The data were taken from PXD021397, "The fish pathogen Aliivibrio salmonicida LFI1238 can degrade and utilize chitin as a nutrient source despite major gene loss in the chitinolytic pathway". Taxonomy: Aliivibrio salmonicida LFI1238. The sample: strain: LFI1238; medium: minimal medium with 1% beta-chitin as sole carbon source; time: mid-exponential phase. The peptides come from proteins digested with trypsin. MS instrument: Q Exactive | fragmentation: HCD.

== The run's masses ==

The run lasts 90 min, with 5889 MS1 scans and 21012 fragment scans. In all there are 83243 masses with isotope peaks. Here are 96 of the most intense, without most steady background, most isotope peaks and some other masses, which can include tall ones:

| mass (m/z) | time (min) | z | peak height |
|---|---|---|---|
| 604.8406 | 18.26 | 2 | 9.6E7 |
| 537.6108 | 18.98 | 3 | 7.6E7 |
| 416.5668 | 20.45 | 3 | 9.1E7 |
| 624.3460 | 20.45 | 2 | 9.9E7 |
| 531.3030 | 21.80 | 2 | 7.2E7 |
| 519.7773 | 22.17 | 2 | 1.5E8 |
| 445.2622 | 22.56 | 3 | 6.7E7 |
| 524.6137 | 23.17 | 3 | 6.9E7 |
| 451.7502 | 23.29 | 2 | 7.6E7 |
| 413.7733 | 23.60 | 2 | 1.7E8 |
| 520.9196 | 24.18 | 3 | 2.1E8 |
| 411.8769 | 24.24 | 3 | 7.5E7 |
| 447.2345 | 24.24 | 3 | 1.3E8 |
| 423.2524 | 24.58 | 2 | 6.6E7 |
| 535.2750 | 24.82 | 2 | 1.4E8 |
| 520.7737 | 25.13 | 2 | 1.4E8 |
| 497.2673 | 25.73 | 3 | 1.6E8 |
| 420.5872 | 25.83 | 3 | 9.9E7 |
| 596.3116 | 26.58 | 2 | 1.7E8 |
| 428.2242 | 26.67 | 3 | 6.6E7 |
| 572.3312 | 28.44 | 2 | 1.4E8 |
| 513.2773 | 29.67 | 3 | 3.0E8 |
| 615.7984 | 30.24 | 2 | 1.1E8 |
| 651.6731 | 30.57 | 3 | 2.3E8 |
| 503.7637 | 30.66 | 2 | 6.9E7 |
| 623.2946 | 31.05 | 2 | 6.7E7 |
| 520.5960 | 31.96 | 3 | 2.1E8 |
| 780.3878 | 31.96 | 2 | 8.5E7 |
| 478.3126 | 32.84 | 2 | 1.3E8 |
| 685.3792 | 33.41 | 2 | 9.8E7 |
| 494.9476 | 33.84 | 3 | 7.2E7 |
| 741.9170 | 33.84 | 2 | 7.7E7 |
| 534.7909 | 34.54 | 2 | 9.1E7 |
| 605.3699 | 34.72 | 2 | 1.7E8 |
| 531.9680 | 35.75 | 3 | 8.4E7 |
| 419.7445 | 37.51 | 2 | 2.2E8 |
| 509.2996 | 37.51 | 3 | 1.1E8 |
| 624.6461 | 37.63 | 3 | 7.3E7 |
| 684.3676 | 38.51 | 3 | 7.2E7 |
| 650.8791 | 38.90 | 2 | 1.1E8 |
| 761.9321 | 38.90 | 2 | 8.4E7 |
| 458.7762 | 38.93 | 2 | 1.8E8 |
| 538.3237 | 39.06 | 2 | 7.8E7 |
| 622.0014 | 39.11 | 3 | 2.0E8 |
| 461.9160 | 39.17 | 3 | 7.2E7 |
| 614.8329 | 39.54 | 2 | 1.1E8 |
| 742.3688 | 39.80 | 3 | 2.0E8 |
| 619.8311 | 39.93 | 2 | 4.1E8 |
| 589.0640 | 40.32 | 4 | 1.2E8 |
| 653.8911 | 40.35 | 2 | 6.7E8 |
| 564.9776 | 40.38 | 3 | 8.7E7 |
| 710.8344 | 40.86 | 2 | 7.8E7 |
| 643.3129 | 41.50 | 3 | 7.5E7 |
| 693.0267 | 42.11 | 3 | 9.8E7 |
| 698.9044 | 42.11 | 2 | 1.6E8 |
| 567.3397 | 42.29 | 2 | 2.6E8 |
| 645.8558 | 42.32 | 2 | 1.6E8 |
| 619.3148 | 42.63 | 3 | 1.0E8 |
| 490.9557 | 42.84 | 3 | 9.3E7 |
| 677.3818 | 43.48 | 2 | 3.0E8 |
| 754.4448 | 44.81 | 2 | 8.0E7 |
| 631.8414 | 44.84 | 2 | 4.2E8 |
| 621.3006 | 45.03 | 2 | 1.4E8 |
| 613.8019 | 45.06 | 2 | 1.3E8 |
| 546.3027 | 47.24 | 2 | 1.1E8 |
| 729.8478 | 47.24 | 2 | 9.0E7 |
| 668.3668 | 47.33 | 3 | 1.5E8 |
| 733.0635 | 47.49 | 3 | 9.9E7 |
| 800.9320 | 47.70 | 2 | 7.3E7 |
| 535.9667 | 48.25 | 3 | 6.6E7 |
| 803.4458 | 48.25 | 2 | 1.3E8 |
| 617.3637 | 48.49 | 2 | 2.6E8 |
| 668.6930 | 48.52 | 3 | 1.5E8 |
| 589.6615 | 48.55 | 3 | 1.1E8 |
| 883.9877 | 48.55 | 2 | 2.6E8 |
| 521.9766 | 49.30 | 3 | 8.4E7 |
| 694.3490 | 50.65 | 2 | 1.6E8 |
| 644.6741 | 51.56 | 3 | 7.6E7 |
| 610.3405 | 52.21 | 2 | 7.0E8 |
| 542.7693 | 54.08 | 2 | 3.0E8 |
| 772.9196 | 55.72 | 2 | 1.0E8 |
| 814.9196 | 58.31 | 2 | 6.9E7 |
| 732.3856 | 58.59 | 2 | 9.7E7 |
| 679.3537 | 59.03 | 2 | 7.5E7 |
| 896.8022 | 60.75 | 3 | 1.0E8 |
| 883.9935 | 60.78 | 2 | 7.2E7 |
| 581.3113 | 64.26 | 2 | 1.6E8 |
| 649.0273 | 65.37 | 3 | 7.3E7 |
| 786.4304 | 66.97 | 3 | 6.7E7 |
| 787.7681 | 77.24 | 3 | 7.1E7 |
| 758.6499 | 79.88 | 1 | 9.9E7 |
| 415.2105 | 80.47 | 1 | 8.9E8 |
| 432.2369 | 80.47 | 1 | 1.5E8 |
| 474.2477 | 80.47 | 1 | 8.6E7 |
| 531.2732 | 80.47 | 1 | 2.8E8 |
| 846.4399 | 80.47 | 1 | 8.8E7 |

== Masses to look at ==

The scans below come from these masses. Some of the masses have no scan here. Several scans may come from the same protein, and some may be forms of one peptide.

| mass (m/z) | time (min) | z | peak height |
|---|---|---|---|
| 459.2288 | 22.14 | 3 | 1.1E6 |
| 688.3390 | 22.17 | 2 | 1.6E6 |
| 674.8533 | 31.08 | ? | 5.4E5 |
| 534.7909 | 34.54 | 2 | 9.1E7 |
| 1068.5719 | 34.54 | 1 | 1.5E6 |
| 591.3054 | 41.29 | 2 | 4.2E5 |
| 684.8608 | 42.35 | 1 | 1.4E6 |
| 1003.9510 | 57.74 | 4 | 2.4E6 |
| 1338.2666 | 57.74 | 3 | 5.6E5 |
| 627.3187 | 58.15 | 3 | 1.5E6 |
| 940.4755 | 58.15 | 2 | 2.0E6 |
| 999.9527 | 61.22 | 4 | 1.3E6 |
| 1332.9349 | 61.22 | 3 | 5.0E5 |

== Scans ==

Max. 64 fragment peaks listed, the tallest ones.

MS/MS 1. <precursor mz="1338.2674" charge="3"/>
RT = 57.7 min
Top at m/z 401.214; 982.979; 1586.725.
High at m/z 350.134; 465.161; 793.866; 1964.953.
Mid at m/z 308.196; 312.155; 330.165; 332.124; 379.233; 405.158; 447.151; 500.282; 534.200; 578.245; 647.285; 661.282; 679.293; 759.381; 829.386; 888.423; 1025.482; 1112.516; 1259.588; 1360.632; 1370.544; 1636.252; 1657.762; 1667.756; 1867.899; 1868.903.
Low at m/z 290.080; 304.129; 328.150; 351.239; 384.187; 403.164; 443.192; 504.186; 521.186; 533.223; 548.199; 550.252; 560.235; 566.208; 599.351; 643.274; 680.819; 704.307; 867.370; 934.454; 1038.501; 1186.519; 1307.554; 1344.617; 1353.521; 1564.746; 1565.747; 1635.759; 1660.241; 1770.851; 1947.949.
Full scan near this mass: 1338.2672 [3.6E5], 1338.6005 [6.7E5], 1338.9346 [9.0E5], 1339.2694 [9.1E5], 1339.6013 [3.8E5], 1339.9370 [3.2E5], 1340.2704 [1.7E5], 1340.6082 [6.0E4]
ID: DSFDLTPFC(+57.02)ELGYNM(+15.99)NQPPLAPETFSHEC(+57.02)VVPER
Confidence: secure
Fragment assignments:
- 401.214: y3
- 500.282: y4
- 599.351: y5
- 759.381: y6
- 888.423: y7
- 1025.482: y8
- 1112.516: y9
- 1259.588: y10
- 1360.632: y11
- 680.819: y11^2
- 1586.725: y13
- 793.866: y13^2
- 1657.762: y14
- 829.386: y14^2
- 1770.851: y15
- 1867.899: y16
- 934.454: y16^2
- 1964.953: y17
- 982.979: y17^2
- 1344.617: y23^2
- 1667.756: y28^2
- 350.134: b3
- 465.161: b4
- 578.245: b5
- 679.293: b6
- 384.187: y3-NH3
- 1038.501: y18-NH3^2
- 1635.759: y28-CH4SO^2
- 332.124: b3-H2O
- 447.151: b4-H2O
- 560.235: b5-H2O
- 661.282: b6-H2O
- 1307.554: b11-H2O
- 550.252: a5
- 290.080: int(C(+57.02)E)
- 308.196: int(PPL)
- 312.155: int(DLT-H2O)
- 328.150: int(PET)
- 330.165: int(DLT)
- 379.233: int(PPLA)
- 403.164: int(C(+57.02)EL)
- 405.158: int(PFC(+57.02))
- 504.186: int(NM(+15.99)NQ)
- 534.200: int(PFC(+57.02)E)
- 647.285: int(PFC(+57.02)EL)
- 704.307: int(PFC(+57.02)ELG)
- 1636.252: y28-CH4SO^2 13C
- 1868.903: y16 13C

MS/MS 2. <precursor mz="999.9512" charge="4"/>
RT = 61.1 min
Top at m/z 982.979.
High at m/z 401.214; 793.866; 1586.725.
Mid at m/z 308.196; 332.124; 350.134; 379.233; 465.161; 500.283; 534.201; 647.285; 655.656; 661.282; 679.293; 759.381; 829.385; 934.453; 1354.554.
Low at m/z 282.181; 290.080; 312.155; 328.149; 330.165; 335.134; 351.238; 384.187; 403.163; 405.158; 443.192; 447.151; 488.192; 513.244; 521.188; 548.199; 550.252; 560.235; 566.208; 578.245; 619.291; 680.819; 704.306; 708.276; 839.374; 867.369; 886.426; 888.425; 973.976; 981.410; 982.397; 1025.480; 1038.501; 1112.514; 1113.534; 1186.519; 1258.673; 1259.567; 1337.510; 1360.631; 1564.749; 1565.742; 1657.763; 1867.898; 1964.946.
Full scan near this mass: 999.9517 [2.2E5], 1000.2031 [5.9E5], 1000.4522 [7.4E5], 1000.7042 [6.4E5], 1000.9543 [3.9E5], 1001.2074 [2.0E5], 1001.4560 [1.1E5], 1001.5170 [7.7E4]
Compared with scan 1, this peptide measures about 16.00 Da lighter. Recurring here: that scan's y13, y13^2, y14, y14^2, y16, y16^2, y17 and y17^2.
ID: DSFDLTPFC(+57.02)ELGYNMNQPPLAPETFSHEC(+57.02)VVPER
Confidence: probable
Fragment assignments:
- 401.214: y3
- 500.283: y4
- 759.381: y6
- 888.425: y7
- 1025.480: y8
- 513.244: y8^2
- 1112.514: y9
- 1360.631: y11
- 680.819: y11^2
- 1586.725: y13
- 793.866: y13^2
- 1657.763: y14
- 829.385: y14^2
- 1867.898: y16
- 934.453: y16^2
- 1964.946: y17
- 982.979: y17^2
- 655.656: y17^3
- 350.134: b3
- 465.161: b4
- 578.245: b5
- 679.293: b6
- 384.187: y3-NH3
- 973.976: y17-H2O^2
- 1038.501: y18-NH3^2
- 332.124: b3-H2O
- 447.151: b4-H2O
- 560.235: b5-H2O
- 661.282: b6-H2O
- 550.252: a5
- 282.181: int(PLA)
- 290.080: int(C(+57.02)E)
- 308.196: int(PPL)
- 312.155: int(DLT-H2O)
- 328.149: int(PET)
- 330.165: int(DLT)
- 335.134: int(GYN)
- 379.233: int(PPLA)
- 403.163: int(C(+57.02)EL)
- 405.158: int(PFC(+57.02))
- 488.192: int(NMNQ)
- 534.201: int(PFC(+57.02)E)
- 647.285: int(PFC(+57.02)EL)
- 704.306: int(PFC(+57.02)ELG)

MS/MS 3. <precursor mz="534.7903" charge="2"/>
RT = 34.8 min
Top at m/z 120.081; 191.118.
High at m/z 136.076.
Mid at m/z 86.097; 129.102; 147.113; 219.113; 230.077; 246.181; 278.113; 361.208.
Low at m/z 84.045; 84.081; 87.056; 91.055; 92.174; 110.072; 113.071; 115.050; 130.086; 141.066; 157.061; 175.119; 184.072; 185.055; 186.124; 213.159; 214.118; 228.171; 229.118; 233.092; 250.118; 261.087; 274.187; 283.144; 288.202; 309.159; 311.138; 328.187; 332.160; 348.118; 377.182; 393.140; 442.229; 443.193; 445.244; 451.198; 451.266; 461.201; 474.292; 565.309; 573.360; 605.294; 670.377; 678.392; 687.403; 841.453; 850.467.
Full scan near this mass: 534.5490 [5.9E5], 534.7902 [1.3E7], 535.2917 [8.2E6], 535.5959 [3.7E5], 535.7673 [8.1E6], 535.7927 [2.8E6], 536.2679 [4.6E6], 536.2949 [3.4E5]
ID: AFYNVIDVK
Confidence: secure
Fragment assignments:
- 147.113: y1
- 246.181: y2
- 361.208: y3
- 474.292: y4
- 573.360: y5
- 687.403: y6
- 850.467: y7
- 219.113: b2
- 129.102: y1-H2O
- 130.086: y1-NH3
- 228.171: y2-H2O
- 670.377: y6-NH3
- 191.118: a2
- 186.124: int(NV-CO)
- 213.159: int(VI)
- 214.118: int(NV)
- 229.118: int(ID)
- 250.118: int(YN-CO)
- 278.113: int(YN)
- 283.144: int(FY-CO)
- 311.138: int(FY)
- 328.187: int(VID)
- 377.182: int(YNV)
- 442.229: int(NVID)
- 84.081: immonium K-NH3
- 86.097: immonium L/I
- 87.056: immonium N
- 120.081: immonium F
- 136.076: immonium Y

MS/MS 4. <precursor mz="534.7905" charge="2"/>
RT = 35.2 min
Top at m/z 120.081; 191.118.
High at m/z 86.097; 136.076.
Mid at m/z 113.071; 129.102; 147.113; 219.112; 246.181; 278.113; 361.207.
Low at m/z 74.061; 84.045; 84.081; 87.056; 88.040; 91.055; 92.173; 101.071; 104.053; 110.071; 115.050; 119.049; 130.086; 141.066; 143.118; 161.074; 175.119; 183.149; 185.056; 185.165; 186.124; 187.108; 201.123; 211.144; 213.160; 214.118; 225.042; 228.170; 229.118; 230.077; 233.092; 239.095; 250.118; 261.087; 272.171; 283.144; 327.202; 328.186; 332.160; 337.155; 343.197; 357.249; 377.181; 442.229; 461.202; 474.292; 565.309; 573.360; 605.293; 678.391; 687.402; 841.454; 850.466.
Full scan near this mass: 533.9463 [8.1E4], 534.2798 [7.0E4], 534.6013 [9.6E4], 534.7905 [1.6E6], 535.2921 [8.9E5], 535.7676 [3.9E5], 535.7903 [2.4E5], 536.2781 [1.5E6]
The same precursor as scan 3 and at about the same time. Recurring here: that scan's b2, y1, y2, y3, y4, y5, y6 and y7.
ID: AFYNVIDVK
Confidence: secure
Fragment assignments:
- 147.113: y1
- 246.181: y2
- 361.207: y3
- 474.292: y4
- 573.360: y5
- 687.402: y6
- 850.466: y7
- 219.112: b2
- 129.102: y1-H2O
- 130.086: y1-NH3
- 228.170: y2-H2O
- 343.197: y3-H2O
- 191.118: a2
- 185.165: int(VI-CO)
- 186.124: int(NV-CO)
- 201.123: int(ID-CO)
- 213.160: int(VI)
- 214.118: int(NV)
- 229.118: int(ID)
- 250.118: int(YN-CO)
- 278.113: int(YN)
- 327.202: int(NVI)
- 328.186: int(VID)
- 377.181: int(YNV)
- 442.229: int(NVID)
- 84.081: immonium K-NH3
- 86.097: immonium L/I
- 87.056: immonium N
- 88.040: immonium D
- 120.081: immonium F
- 136.076: immonium Y

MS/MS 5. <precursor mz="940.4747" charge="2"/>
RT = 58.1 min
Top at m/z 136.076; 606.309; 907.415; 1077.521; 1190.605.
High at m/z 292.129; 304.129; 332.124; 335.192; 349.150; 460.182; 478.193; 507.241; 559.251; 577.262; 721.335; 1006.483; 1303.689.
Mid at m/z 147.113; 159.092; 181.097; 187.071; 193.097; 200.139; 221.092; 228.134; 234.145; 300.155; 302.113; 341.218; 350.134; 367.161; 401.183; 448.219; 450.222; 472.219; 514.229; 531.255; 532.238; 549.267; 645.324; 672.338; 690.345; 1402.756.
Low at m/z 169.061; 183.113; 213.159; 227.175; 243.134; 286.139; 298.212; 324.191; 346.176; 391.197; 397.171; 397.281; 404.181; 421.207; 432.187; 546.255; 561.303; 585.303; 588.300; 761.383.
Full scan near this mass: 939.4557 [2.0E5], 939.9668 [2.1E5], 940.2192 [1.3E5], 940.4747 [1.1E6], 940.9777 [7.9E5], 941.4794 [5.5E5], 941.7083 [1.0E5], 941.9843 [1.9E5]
ID: EGYQVILAVWDVGDTSK
Confidence: secure
Fragment assignments:
- 147.113: y1
- 234.145: y2
- 335.192: y3
- 450.222: y4
- 507.241: y5
- 606.309: y6
- 721.335: y7
- 907.415: y8
- 1006.483: y9
- 1077.521: y10
- 1190.605: y11
- 1303.689: y12
- 1402.756: y13
- 187.071: b2
- 350.134: b3
- 478.193: b4
- 577.262: b5
- 690.345: b6
- 588.300: y6-H2O
- 169.061: b2-H2O
- 332.124: b3-H2O
- 460.182: b4-H2O
- 559.251: b5-H2O
- 672.338: b6-H2O
- 549.267: a5
- 193.097: int(GY-CO)
- 200.139: int(QV-CO)
- 213.159: int(VI)
- 221.092: int(GY)
- 227.175: int(IL)
- 228.134: int(QV)
- 292.129: int(YQ)
- 298.212: int(ILA)
- 302.113: int(WD)
- 341.218: int(QVI)
- 349.150: int(GYQ)
- 391.197: int(YQV)
- 397.281: int(VILA)
- 401.183: int(VWD)
- 448.219: int(GYQV)
- 472.219: int(AVWD)
- 136.076: immonium Y
- 159.092: immonium W

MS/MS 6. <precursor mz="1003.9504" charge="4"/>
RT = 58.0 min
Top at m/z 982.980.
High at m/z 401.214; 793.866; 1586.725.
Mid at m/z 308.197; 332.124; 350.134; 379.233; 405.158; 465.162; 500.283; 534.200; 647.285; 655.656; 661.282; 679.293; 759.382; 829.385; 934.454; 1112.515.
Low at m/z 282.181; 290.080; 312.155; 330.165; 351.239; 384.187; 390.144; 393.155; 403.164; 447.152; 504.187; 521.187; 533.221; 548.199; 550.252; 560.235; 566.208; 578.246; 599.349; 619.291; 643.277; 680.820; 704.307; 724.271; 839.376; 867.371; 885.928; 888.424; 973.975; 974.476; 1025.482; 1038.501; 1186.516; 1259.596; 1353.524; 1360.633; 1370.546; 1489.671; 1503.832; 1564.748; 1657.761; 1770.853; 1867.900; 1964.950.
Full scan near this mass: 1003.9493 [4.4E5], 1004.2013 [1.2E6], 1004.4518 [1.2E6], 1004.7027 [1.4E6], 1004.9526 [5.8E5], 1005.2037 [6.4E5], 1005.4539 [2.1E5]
The same neutral mass as scan 1, at another charge and at about the same time. The peaks in common include that scan's y13^2, y14, y14^2, y15, y16, y16^2, y17 and y17^2.
ID: DSFDLTPFC(+57.02)ELGYNM(+15.99)NQPPLAPETFSHEC(+57.02)VVPER
Confidence: secure
Fragment assignments:
- 401.214: y3
- 500.283: y4
- 599.349: y5
- 759.382: y6
- 888.424: y7
- 1025.482: y8
- 1112.515: y9
- 1360.633: y11
- 680.820: y11^2
- 1489.671: y12
- 1586.725: y13
- 793.866: y13^2
- 1657.761: y14
- 829.385: y14^2
- 1770.853: y15
- 885.928: y15^2
- 1867.900: y16
- 934.454: y16^2
- 1964.950: y17
- 982.980: y17^2
- 655.656: y17^3
- 350.134: b3
- 465.162: b4
- 578.246: b5
- 679.293: b6
- 384.187: y3-NH3
- 973.975: y17-H2O^2
- 1038.501: y18-NH3^2
- 332.124: b3-H2O
- 447.152: b4-H2O
- 560.235: b5-H2O
- 661.282: b6-H2O
- 550.252: a5
- 282.181: int(PLA)
- 290.080: int(C(+57.02)E)
- 308.197: int(PPL)
- 312.155: int(DLT-H2O)
- 330.165: int(DLT)
- 379.233: int(PPLA)
- 390.144: int(M(+15.99)NQ)
- 403.164: int(C(+57.02)EL)
- 405.158: int(PFC(+57.02))
- 504.187: int(NM(+15.99)NQ)
- 534.200: int(PFC(+57.02)E)
- 647.285: int(PFC(+57.02)EL)
- 704.307: int(PFC(+57.02)ELG)
- 974.476: y17-H2O^2 13C

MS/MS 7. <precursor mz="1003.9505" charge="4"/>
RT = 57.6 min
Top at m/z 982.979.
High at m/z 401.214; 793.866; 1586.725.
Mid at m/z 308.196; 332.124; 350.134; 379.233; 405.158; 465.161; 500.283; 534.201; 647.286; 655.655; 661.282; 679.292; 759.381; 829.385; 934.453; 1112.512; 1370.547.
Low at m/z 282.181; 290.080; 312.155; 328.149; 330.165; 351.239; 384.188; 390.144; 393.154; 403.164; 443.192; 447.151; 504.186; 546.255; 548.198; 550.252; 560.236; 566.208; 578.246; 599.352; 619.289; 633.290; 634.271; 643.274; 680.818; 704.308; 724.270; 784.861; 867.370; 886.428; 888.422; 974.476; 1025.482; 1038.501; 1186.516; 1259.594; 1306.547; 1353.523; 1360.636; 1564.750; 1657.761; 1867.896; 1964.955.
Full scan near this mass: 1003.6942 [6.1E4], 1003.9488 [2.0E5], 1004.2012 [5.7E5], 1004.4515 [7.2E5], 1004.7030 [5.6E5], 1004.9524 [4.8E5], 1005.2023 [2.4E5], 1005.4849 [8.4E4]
The same precursor as scan 6 and at about the same time. Shared peaks include scan 6's y13^2, y14, y14^2, y16, y16^2, y17, y17^2 and y17^3.
ID: DSFDLTPFC(+57.02)ELGYNM(+15.99)NQPPLAPETFSHEC(+57.02)VVPER
Confidence: secure
Fragment assignments:
- 401.214: y3
- 500.283: y4
- 599.352: y5
- 759.381: y6
- 888.422: y7
- 1025.482: y8
- 1112.512: y9
- 1360.636: y11
- 680.818: y11^2
- 1586.725: y13
- 793.866: y13^2
- 1657.761: y14
- 829.385: y14^2
- 1867.896: y16
- 934.453: y16^2
- 1964.955: y17
- 982.979: y17^2
- 655.655: y17^3
- 350.134: b3
- 465.161: b4
- 578.246: b5
- 679.292: b6
- 384.188: y3-NH3
- 784.861: y13-H2O^2
- 1038.501: y18-NH3^2
- 332.124: b3-H2O
- 447.151: b4-H2O
- 560.236: b5-H2O
- 661.282: b6-H2O
- 550.252: a5
- 282.181: int(PLA)
- 290.080: int(C(+57.02)E)
- 308.196: int(PPL)
- 312.155: int(DLT-H2O)
- 328.149: int(PET)
- 330.165: int(DLT)
- 379.233: int(PPLA)
- 390.144: int(M(+15.99)NQ)
- 403.164: int(C(+57.02)EL)
- 405.158: int(PFC(+57.02))
- 504.186: int(NM(+15.99)NQ)
- 534.201: int(PFC(+57.02)E)
- 647.286: int(PFC(+57.02)EL)
- 704.308: int(PFC(+57.02)ELG)

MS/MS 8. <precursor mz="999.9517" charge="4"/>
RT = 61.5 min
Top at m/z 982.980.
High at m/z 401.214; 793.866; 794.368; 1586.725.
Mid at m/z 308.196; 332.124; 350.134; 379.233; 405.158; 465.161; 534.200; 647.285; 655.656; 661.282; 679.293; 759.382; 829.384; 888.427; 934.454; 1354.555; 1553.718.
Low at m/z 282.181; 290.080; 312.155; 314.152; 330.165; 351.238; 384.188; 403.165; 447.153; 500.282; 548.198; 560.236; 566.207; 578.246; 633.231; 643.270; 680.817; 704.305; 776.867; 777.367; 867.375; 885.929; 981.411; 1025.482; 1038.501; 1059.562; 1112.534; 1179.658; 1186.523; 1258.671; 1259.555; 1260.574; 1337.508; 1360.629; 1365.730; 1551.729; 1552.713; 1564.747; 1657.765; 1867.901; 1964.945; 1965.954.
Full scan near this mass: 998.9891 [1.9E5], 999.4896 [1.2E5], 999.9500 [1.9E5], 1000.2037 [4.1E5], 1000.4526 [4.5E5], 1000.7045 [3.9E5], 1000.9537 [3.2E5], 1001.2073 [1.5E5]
Same precursor as scan 2 and at about the same time. The peaks in common include scan 2's y13^2, y14, y14^2, y16, y16^2, y17, y17^2 and y17^3.
ID: DSFDLTPFC(+57.02)ELGYNMNQPPLAPETFSHEC(+57.02)VVPER
Confidence: probable
Fragment assignments:
- 401.214: y3
- 500.282: y4
- 759.382: y6
- 888.427: y7
- 1025.482: y8
- 1360.629: y11
- 680.817: y11^2
- 1586.725: y13
- 793.866: y13^2
- 1657.765: y14
- 829.384: y14^2
- 885.929: y15^2
- 1867.901: y16
- 934.454: y16^2
- 1964.945: y17
- 982.980: y17^2
- 655.656: y17^3
- 350.134: b3
- 465.161: b4
- 578.246: b5
- 679.293: b6
- 384.188: y3-NH3
- 1038.501: y18-NH3^2
- 332.124: b3-H2O
- 447.153: b4-H2O
- 560.236: b5-H2O
- 661.282: b6-H2O
- 282.181: int(PLA)
- 290.080: int(C(+57.02)E)
- 308.196: int(PPL)
- 312.155: int(DLT-H2O)
- 330.165: int(DLT)
- 379.233: int(PPLA)
- 403.165: int(C(+57.02)EL)
- 405.158: int(PFC(+57.02))
- 534.200: int(PFC(+57.02)E)
- 647.285: int(PFC(+57.02)EL)
- 704.305: int(PFC(+57.02)ELG)
- 794.368: y13^2 13C
- 1965.954: y17 13C

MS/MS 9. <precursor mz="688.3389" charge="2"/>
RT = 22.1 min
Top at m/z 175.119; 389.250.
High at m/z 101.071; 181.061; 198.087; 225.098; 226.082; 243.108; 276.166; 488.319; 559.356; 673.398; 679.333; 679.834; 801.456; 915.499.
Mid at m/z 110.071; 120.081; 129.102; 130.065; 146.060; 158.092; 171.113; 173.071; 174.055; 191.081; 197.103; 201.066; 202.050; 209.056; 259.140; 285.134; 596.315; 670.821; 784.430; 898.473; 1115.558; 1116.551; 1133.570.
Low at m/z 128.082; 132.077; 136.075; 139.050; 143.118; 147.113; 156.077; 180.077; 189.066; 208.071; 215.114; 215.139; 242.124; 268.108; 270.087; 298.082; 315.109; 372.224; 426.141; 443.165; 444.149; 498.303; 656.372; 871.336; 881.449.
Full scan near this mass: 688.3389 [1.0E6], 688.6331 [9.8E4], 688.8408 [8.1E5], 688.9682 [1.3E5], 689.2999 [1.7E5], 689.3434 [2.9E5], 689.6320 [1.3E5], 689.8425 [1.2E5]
ID: QNW(+31.99)NQNAVLTR
Confidence: probable
Fragment assignments:
- 175.119: y1
- 276.166: y2
- 389.250: y3
- 488.319: y4
- 559.356: y5
- 673.398: y6
- 801.456: y7
- 915.499: y8
- 1133.570: y9
- 243.108: b2
- 158.092: y1-NH3
- 259.140: y2-NH3
- 372.224: y3-NH3
- 656.372: y6-NH3
- 784.430: y7-NH3
- 898.473: y8-NH3
- 1115.558: y9-H2O
- 1116.551: y9-NH3
- 225.098: b2-H2O
- 226.082: b2-NH3
- 443.165: b3-H2O
- 444.149: b3-NH3
- 871.336: b7-NH3
- 101.071: a1
- 215.114: a2
- 679.333: precursor-H2O^2
- 143.118: int(AV-CO)
- 171.113: int(AV)
- 215.139: int(LT)
- 679.834: precursor-H2O^2 13C

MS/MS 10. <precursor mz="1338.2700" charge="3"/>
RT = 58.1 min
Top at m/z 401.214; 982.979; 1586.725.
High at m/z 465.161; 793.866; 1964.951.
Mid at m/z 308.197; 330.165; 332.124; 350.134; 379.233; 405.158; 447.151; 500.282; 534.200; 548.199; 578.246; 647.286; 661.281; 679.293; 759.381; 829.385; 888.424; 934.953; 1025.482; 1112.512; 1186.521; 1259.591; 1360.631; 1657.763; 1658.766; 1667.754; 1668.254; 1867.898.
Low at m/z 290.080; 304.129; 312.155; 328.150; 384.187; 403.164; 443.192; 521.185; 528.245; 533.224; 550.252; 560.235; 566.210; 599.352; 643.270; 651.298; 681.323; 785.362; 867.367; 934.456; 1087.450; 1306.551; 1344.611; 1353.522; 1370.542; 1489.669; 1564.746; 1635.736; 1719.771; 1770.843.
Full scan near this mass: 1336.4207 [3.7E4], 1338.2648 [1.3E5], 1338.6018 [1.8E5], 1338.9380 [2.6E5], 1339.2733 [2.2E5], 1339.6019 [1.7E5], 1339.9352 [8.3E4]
The same precursor as scan 1 and at about the same time. Shared peaks include that scan's y14^2, y15, y16, y16^2, y17, y17^2, y23^2 and y28^2.
ID: DSFDLTPFC(+57.02)ELGYNM(+15.99)NQPPLAPETFSHEC(+57.02)VVPER
Confidence: secure
Fragment assignments:
- 401.214: y3
- 500.282: y4
- 599.352: y5
- 759.381: y6
- 888.424: y7
- 1025.482: y8
- 1112.512: y9
- 1259.591: y10
- 1360.631: y11
- 1489.669: y12
- 1586.725: y13
- 793.866: y13^2
- 1657.763: y14
- 829.385: y14^2
- 1770.843: y15
- 1867.898: y16
- 934.456: y16^2
- 1964.951: y17
- 982.979: y17^2
- 1344.611: y23^2
- 1667.754: y28^2
- 350.134: b3
- 465.161: b4
- 578.246: b5
- 679.293: b6
- 384.187: y3-NH3
- 332.124: b3-H2O
- 447.151: b4-H2O
- 560.235: b5-H2O
- 661.281: b6-H2O
- 550.252: a5
- 651.298: a6
- 290.080: int(C(+57.02)E)
- 308.197: int(PPL)
- 312.155: int(DLT-H2O)
- 328.150: int(PET)
- 330.165: int(DLT)
- 379.233: int(PPLA)
- 403.164: int(C(+57.02)EL)
- 405.158: int(PFC(+57.02))
- 534.200: int(PFC(+57.02)E)
- 647.286: int(PFC(+57.02)EL)
- 934.953: y16^2 13C
- 1658.766: y14 13C
- 1668.254: y28^2 13C

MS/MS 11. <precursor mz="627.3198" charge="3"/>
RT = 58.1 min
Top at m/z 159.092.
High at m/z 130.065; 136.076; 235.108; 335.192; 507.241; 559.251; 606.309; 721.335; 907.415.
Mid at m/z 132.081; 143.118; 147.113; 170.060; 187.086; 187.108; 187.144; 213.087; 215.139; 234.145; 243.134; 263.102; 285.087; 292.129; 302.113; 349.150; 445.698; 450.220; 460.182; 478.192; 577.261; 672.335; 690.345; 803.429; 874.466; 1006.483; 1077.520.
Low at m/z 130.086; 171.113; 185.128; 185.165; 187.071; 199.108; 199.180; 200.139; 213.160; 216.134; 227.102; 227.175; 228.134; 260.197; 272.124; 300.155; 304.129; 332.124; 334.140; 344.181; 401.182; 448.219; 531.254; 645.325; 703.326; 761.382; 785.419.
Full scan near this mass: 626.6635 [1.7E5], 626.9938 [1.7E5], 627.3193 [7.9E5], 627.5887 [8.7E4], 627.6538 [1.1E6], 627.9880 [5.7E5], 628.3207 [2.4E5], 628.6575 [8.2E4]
The same neutral mass as scan 5, in a different charge state and at about the same time. Shared peaks include scan 5's y3, y4, y5, y6, y7, y8, y9 and y10.
ID: EGYQVILAVWDVGDTSK
Confidence: secure
Fragment assignments:
- 147.113: y1
- 234.145: y2
- 335.192: y3
- 450.220: y4
- 507.241: y5
- 606.309: y6
- 721.335: y7
- 907.415: y8
- 1006.483: y9
- 1077.520: y10
- 187.071: b2
- 478.192: b4
- 577.261: b5
- 690.345: b6
- 803.429: b7
- 874.466: b8
- 130.086: y1-NH3
- 216.134: y2-H2O
- 703.326: y7-H2O
- 445.698: y8-NH3^2
- 332.124: b3-H2O
- 460.182: b4-H2O
- 559.251: b5-H2O
- 672.335: b6-H2O
- 785.419: b7-H2O
- 143.118: int(AV-CO)
- 171.113: int(AV)
- 185.128: int(LA)
- 185.165: int(VI-CO)
- 199.180: int(IL-CO)
- 200.139: int(QV-CO)
- 213.160: int(VI)
- 227.175: int(IL)
- 228.134: int(QV)
- 272.124: int(DVG)
- 292.129: int(YQ)
- 302.113: int(WD)
- 349.150: int(GYQ)
- 401.182: int(VWD)
- 448.219: int(GYQV)
- 136.076: immonium Y

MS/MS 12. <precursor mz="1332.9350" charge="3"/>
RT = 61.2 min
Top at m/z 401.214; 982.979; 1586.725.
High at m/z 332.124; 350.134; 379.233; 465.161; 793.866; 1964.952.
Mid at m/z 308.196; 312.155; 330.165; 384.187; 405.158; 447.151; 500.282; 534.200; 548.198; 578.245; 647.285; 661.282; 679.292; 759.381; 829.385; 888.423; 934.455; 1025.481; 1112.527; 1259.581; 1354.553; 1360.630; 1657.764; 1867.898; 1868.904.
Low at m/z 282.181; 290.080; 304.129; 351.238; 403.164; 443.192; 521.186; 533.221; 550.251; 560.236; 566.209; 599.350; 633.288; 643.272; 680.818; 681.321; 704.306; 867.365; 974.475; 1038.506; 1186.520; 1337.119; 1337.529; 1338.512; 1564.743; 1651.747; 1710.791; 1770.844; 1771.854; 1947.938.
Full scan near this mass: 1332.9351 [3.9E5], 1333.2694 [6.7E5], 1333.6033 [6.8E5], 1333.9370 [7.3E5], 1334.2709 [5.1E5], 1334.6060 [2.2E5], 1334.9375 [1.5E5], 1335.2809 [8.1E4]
Same neutral mass as scan 8, in a different charge state and at about the same time. Recurring here: scan 8's y13, y13^2, y14, y14^2, y16, y16^2, y17 and y17^2.
ID: DSFDLTPFC(+57.02)ELGYNMNQPPLAPETFSHEC(+57.02)VVPER
Confidence: secure
Fragment assignments:
- 401.214: y3
- 500.282: y4
- 599.350: y5
- 759.381: y6
- 888.423: y7
- 1025.481: y8
- 1259.581: y10
- 1360.630: y11
- 680.818: y11^2
- 1586.725: y13
- 793.866: y13^2
- 1657.764: y14
- 829.385: y14^2
- 1770.844: y15
- 1867.898: y16
- 934.455: y16^2
- 1964.952: y17
- 982.979: y17^2
- 350.134: b3
- 465.161: b4
- 578.245: b5
- 679.292: b6
- 384.187: y3-NH3
- 1947.938: y17-NH3
- 974.475: y17-NH3^2
- 332.124: b3-H2O
- 447.151: b4-H2O
- 560.236: b5-H2O
- 661.282: b6-H2O
- 550.251: a5
- 282.181: int(PLA)
- 290.080: int(C(+57.02)E)
- 308.196: int(PPL)
- 312.155: int(DLT-H2O)
- 330.165: int(DLT)
- 379.233: int(PPLA)
- 403.164: int(C(+57.02)EL)
- 405.158: int(PFC(+57.02))
- 534.200: int(PFC(+57.02)E)
- 647.285: int(PFC(+57.02)EL)
- 704.306: int(PFC(+57.02)ELG)
- 681.321: y11^2 13C
- 1771.854: y15 13C
- 1868.904: y16 13C

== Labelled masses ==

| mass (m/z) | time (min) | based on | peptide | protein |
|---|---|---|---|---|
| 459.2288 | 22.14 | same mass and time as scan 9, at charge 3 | QNW(+31.99)NQNAVLTR | gbpA |
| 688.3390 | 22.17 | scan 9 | QNW(+31.99)NQNAVLTR | gbpA |
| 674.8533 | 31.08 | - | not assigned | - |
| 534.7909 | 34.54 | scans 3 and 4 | AFYNVIDVK | gbpA |
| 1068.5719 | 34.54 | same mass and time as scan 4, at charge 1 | AFYNVIDVK | gbpA |
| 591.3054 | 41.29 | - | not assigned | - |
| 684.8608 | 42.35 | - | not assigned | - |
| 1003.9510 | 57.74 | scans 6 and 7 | DSFDLTPFC(+57.02)ELGYNM(+15.99)NQPPLAPETFSHEC(+57.02)VVPER | gbpA |
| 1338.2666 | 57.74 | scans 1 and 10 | DSFDLTPFC(+57.02)ELGYNM(+15.99)NQPPLAPETFSHEC(+57.02)VVPER | gbpA |
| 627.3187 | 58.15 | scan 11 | EGYQVILAVWDVGDTSK | gbpA |
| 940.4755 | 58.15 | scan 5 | EGYQVILAVWDVGDTSK | gbpA |
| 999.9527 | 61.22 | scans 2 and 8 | DSFDLTPFC(+57.02)ELGYNMNQPPLAPETFSHEC(+57.02)VVPER | gbpA |
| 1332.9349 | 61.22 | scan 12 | DSFDLTPFC(+57.02)ELGYNMNQPPLAPETFSHEC(+57.02)VVPER | gbpA |

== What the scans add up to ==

- Scans 1, 2, 3, 4, 5, 6, 7, 8, 9, 10, 11 and 12: 4 peptides of GlcNAc-binding protein A (gbpA, B6EQB6). These scans cover residues 134-204 of its 491 residues.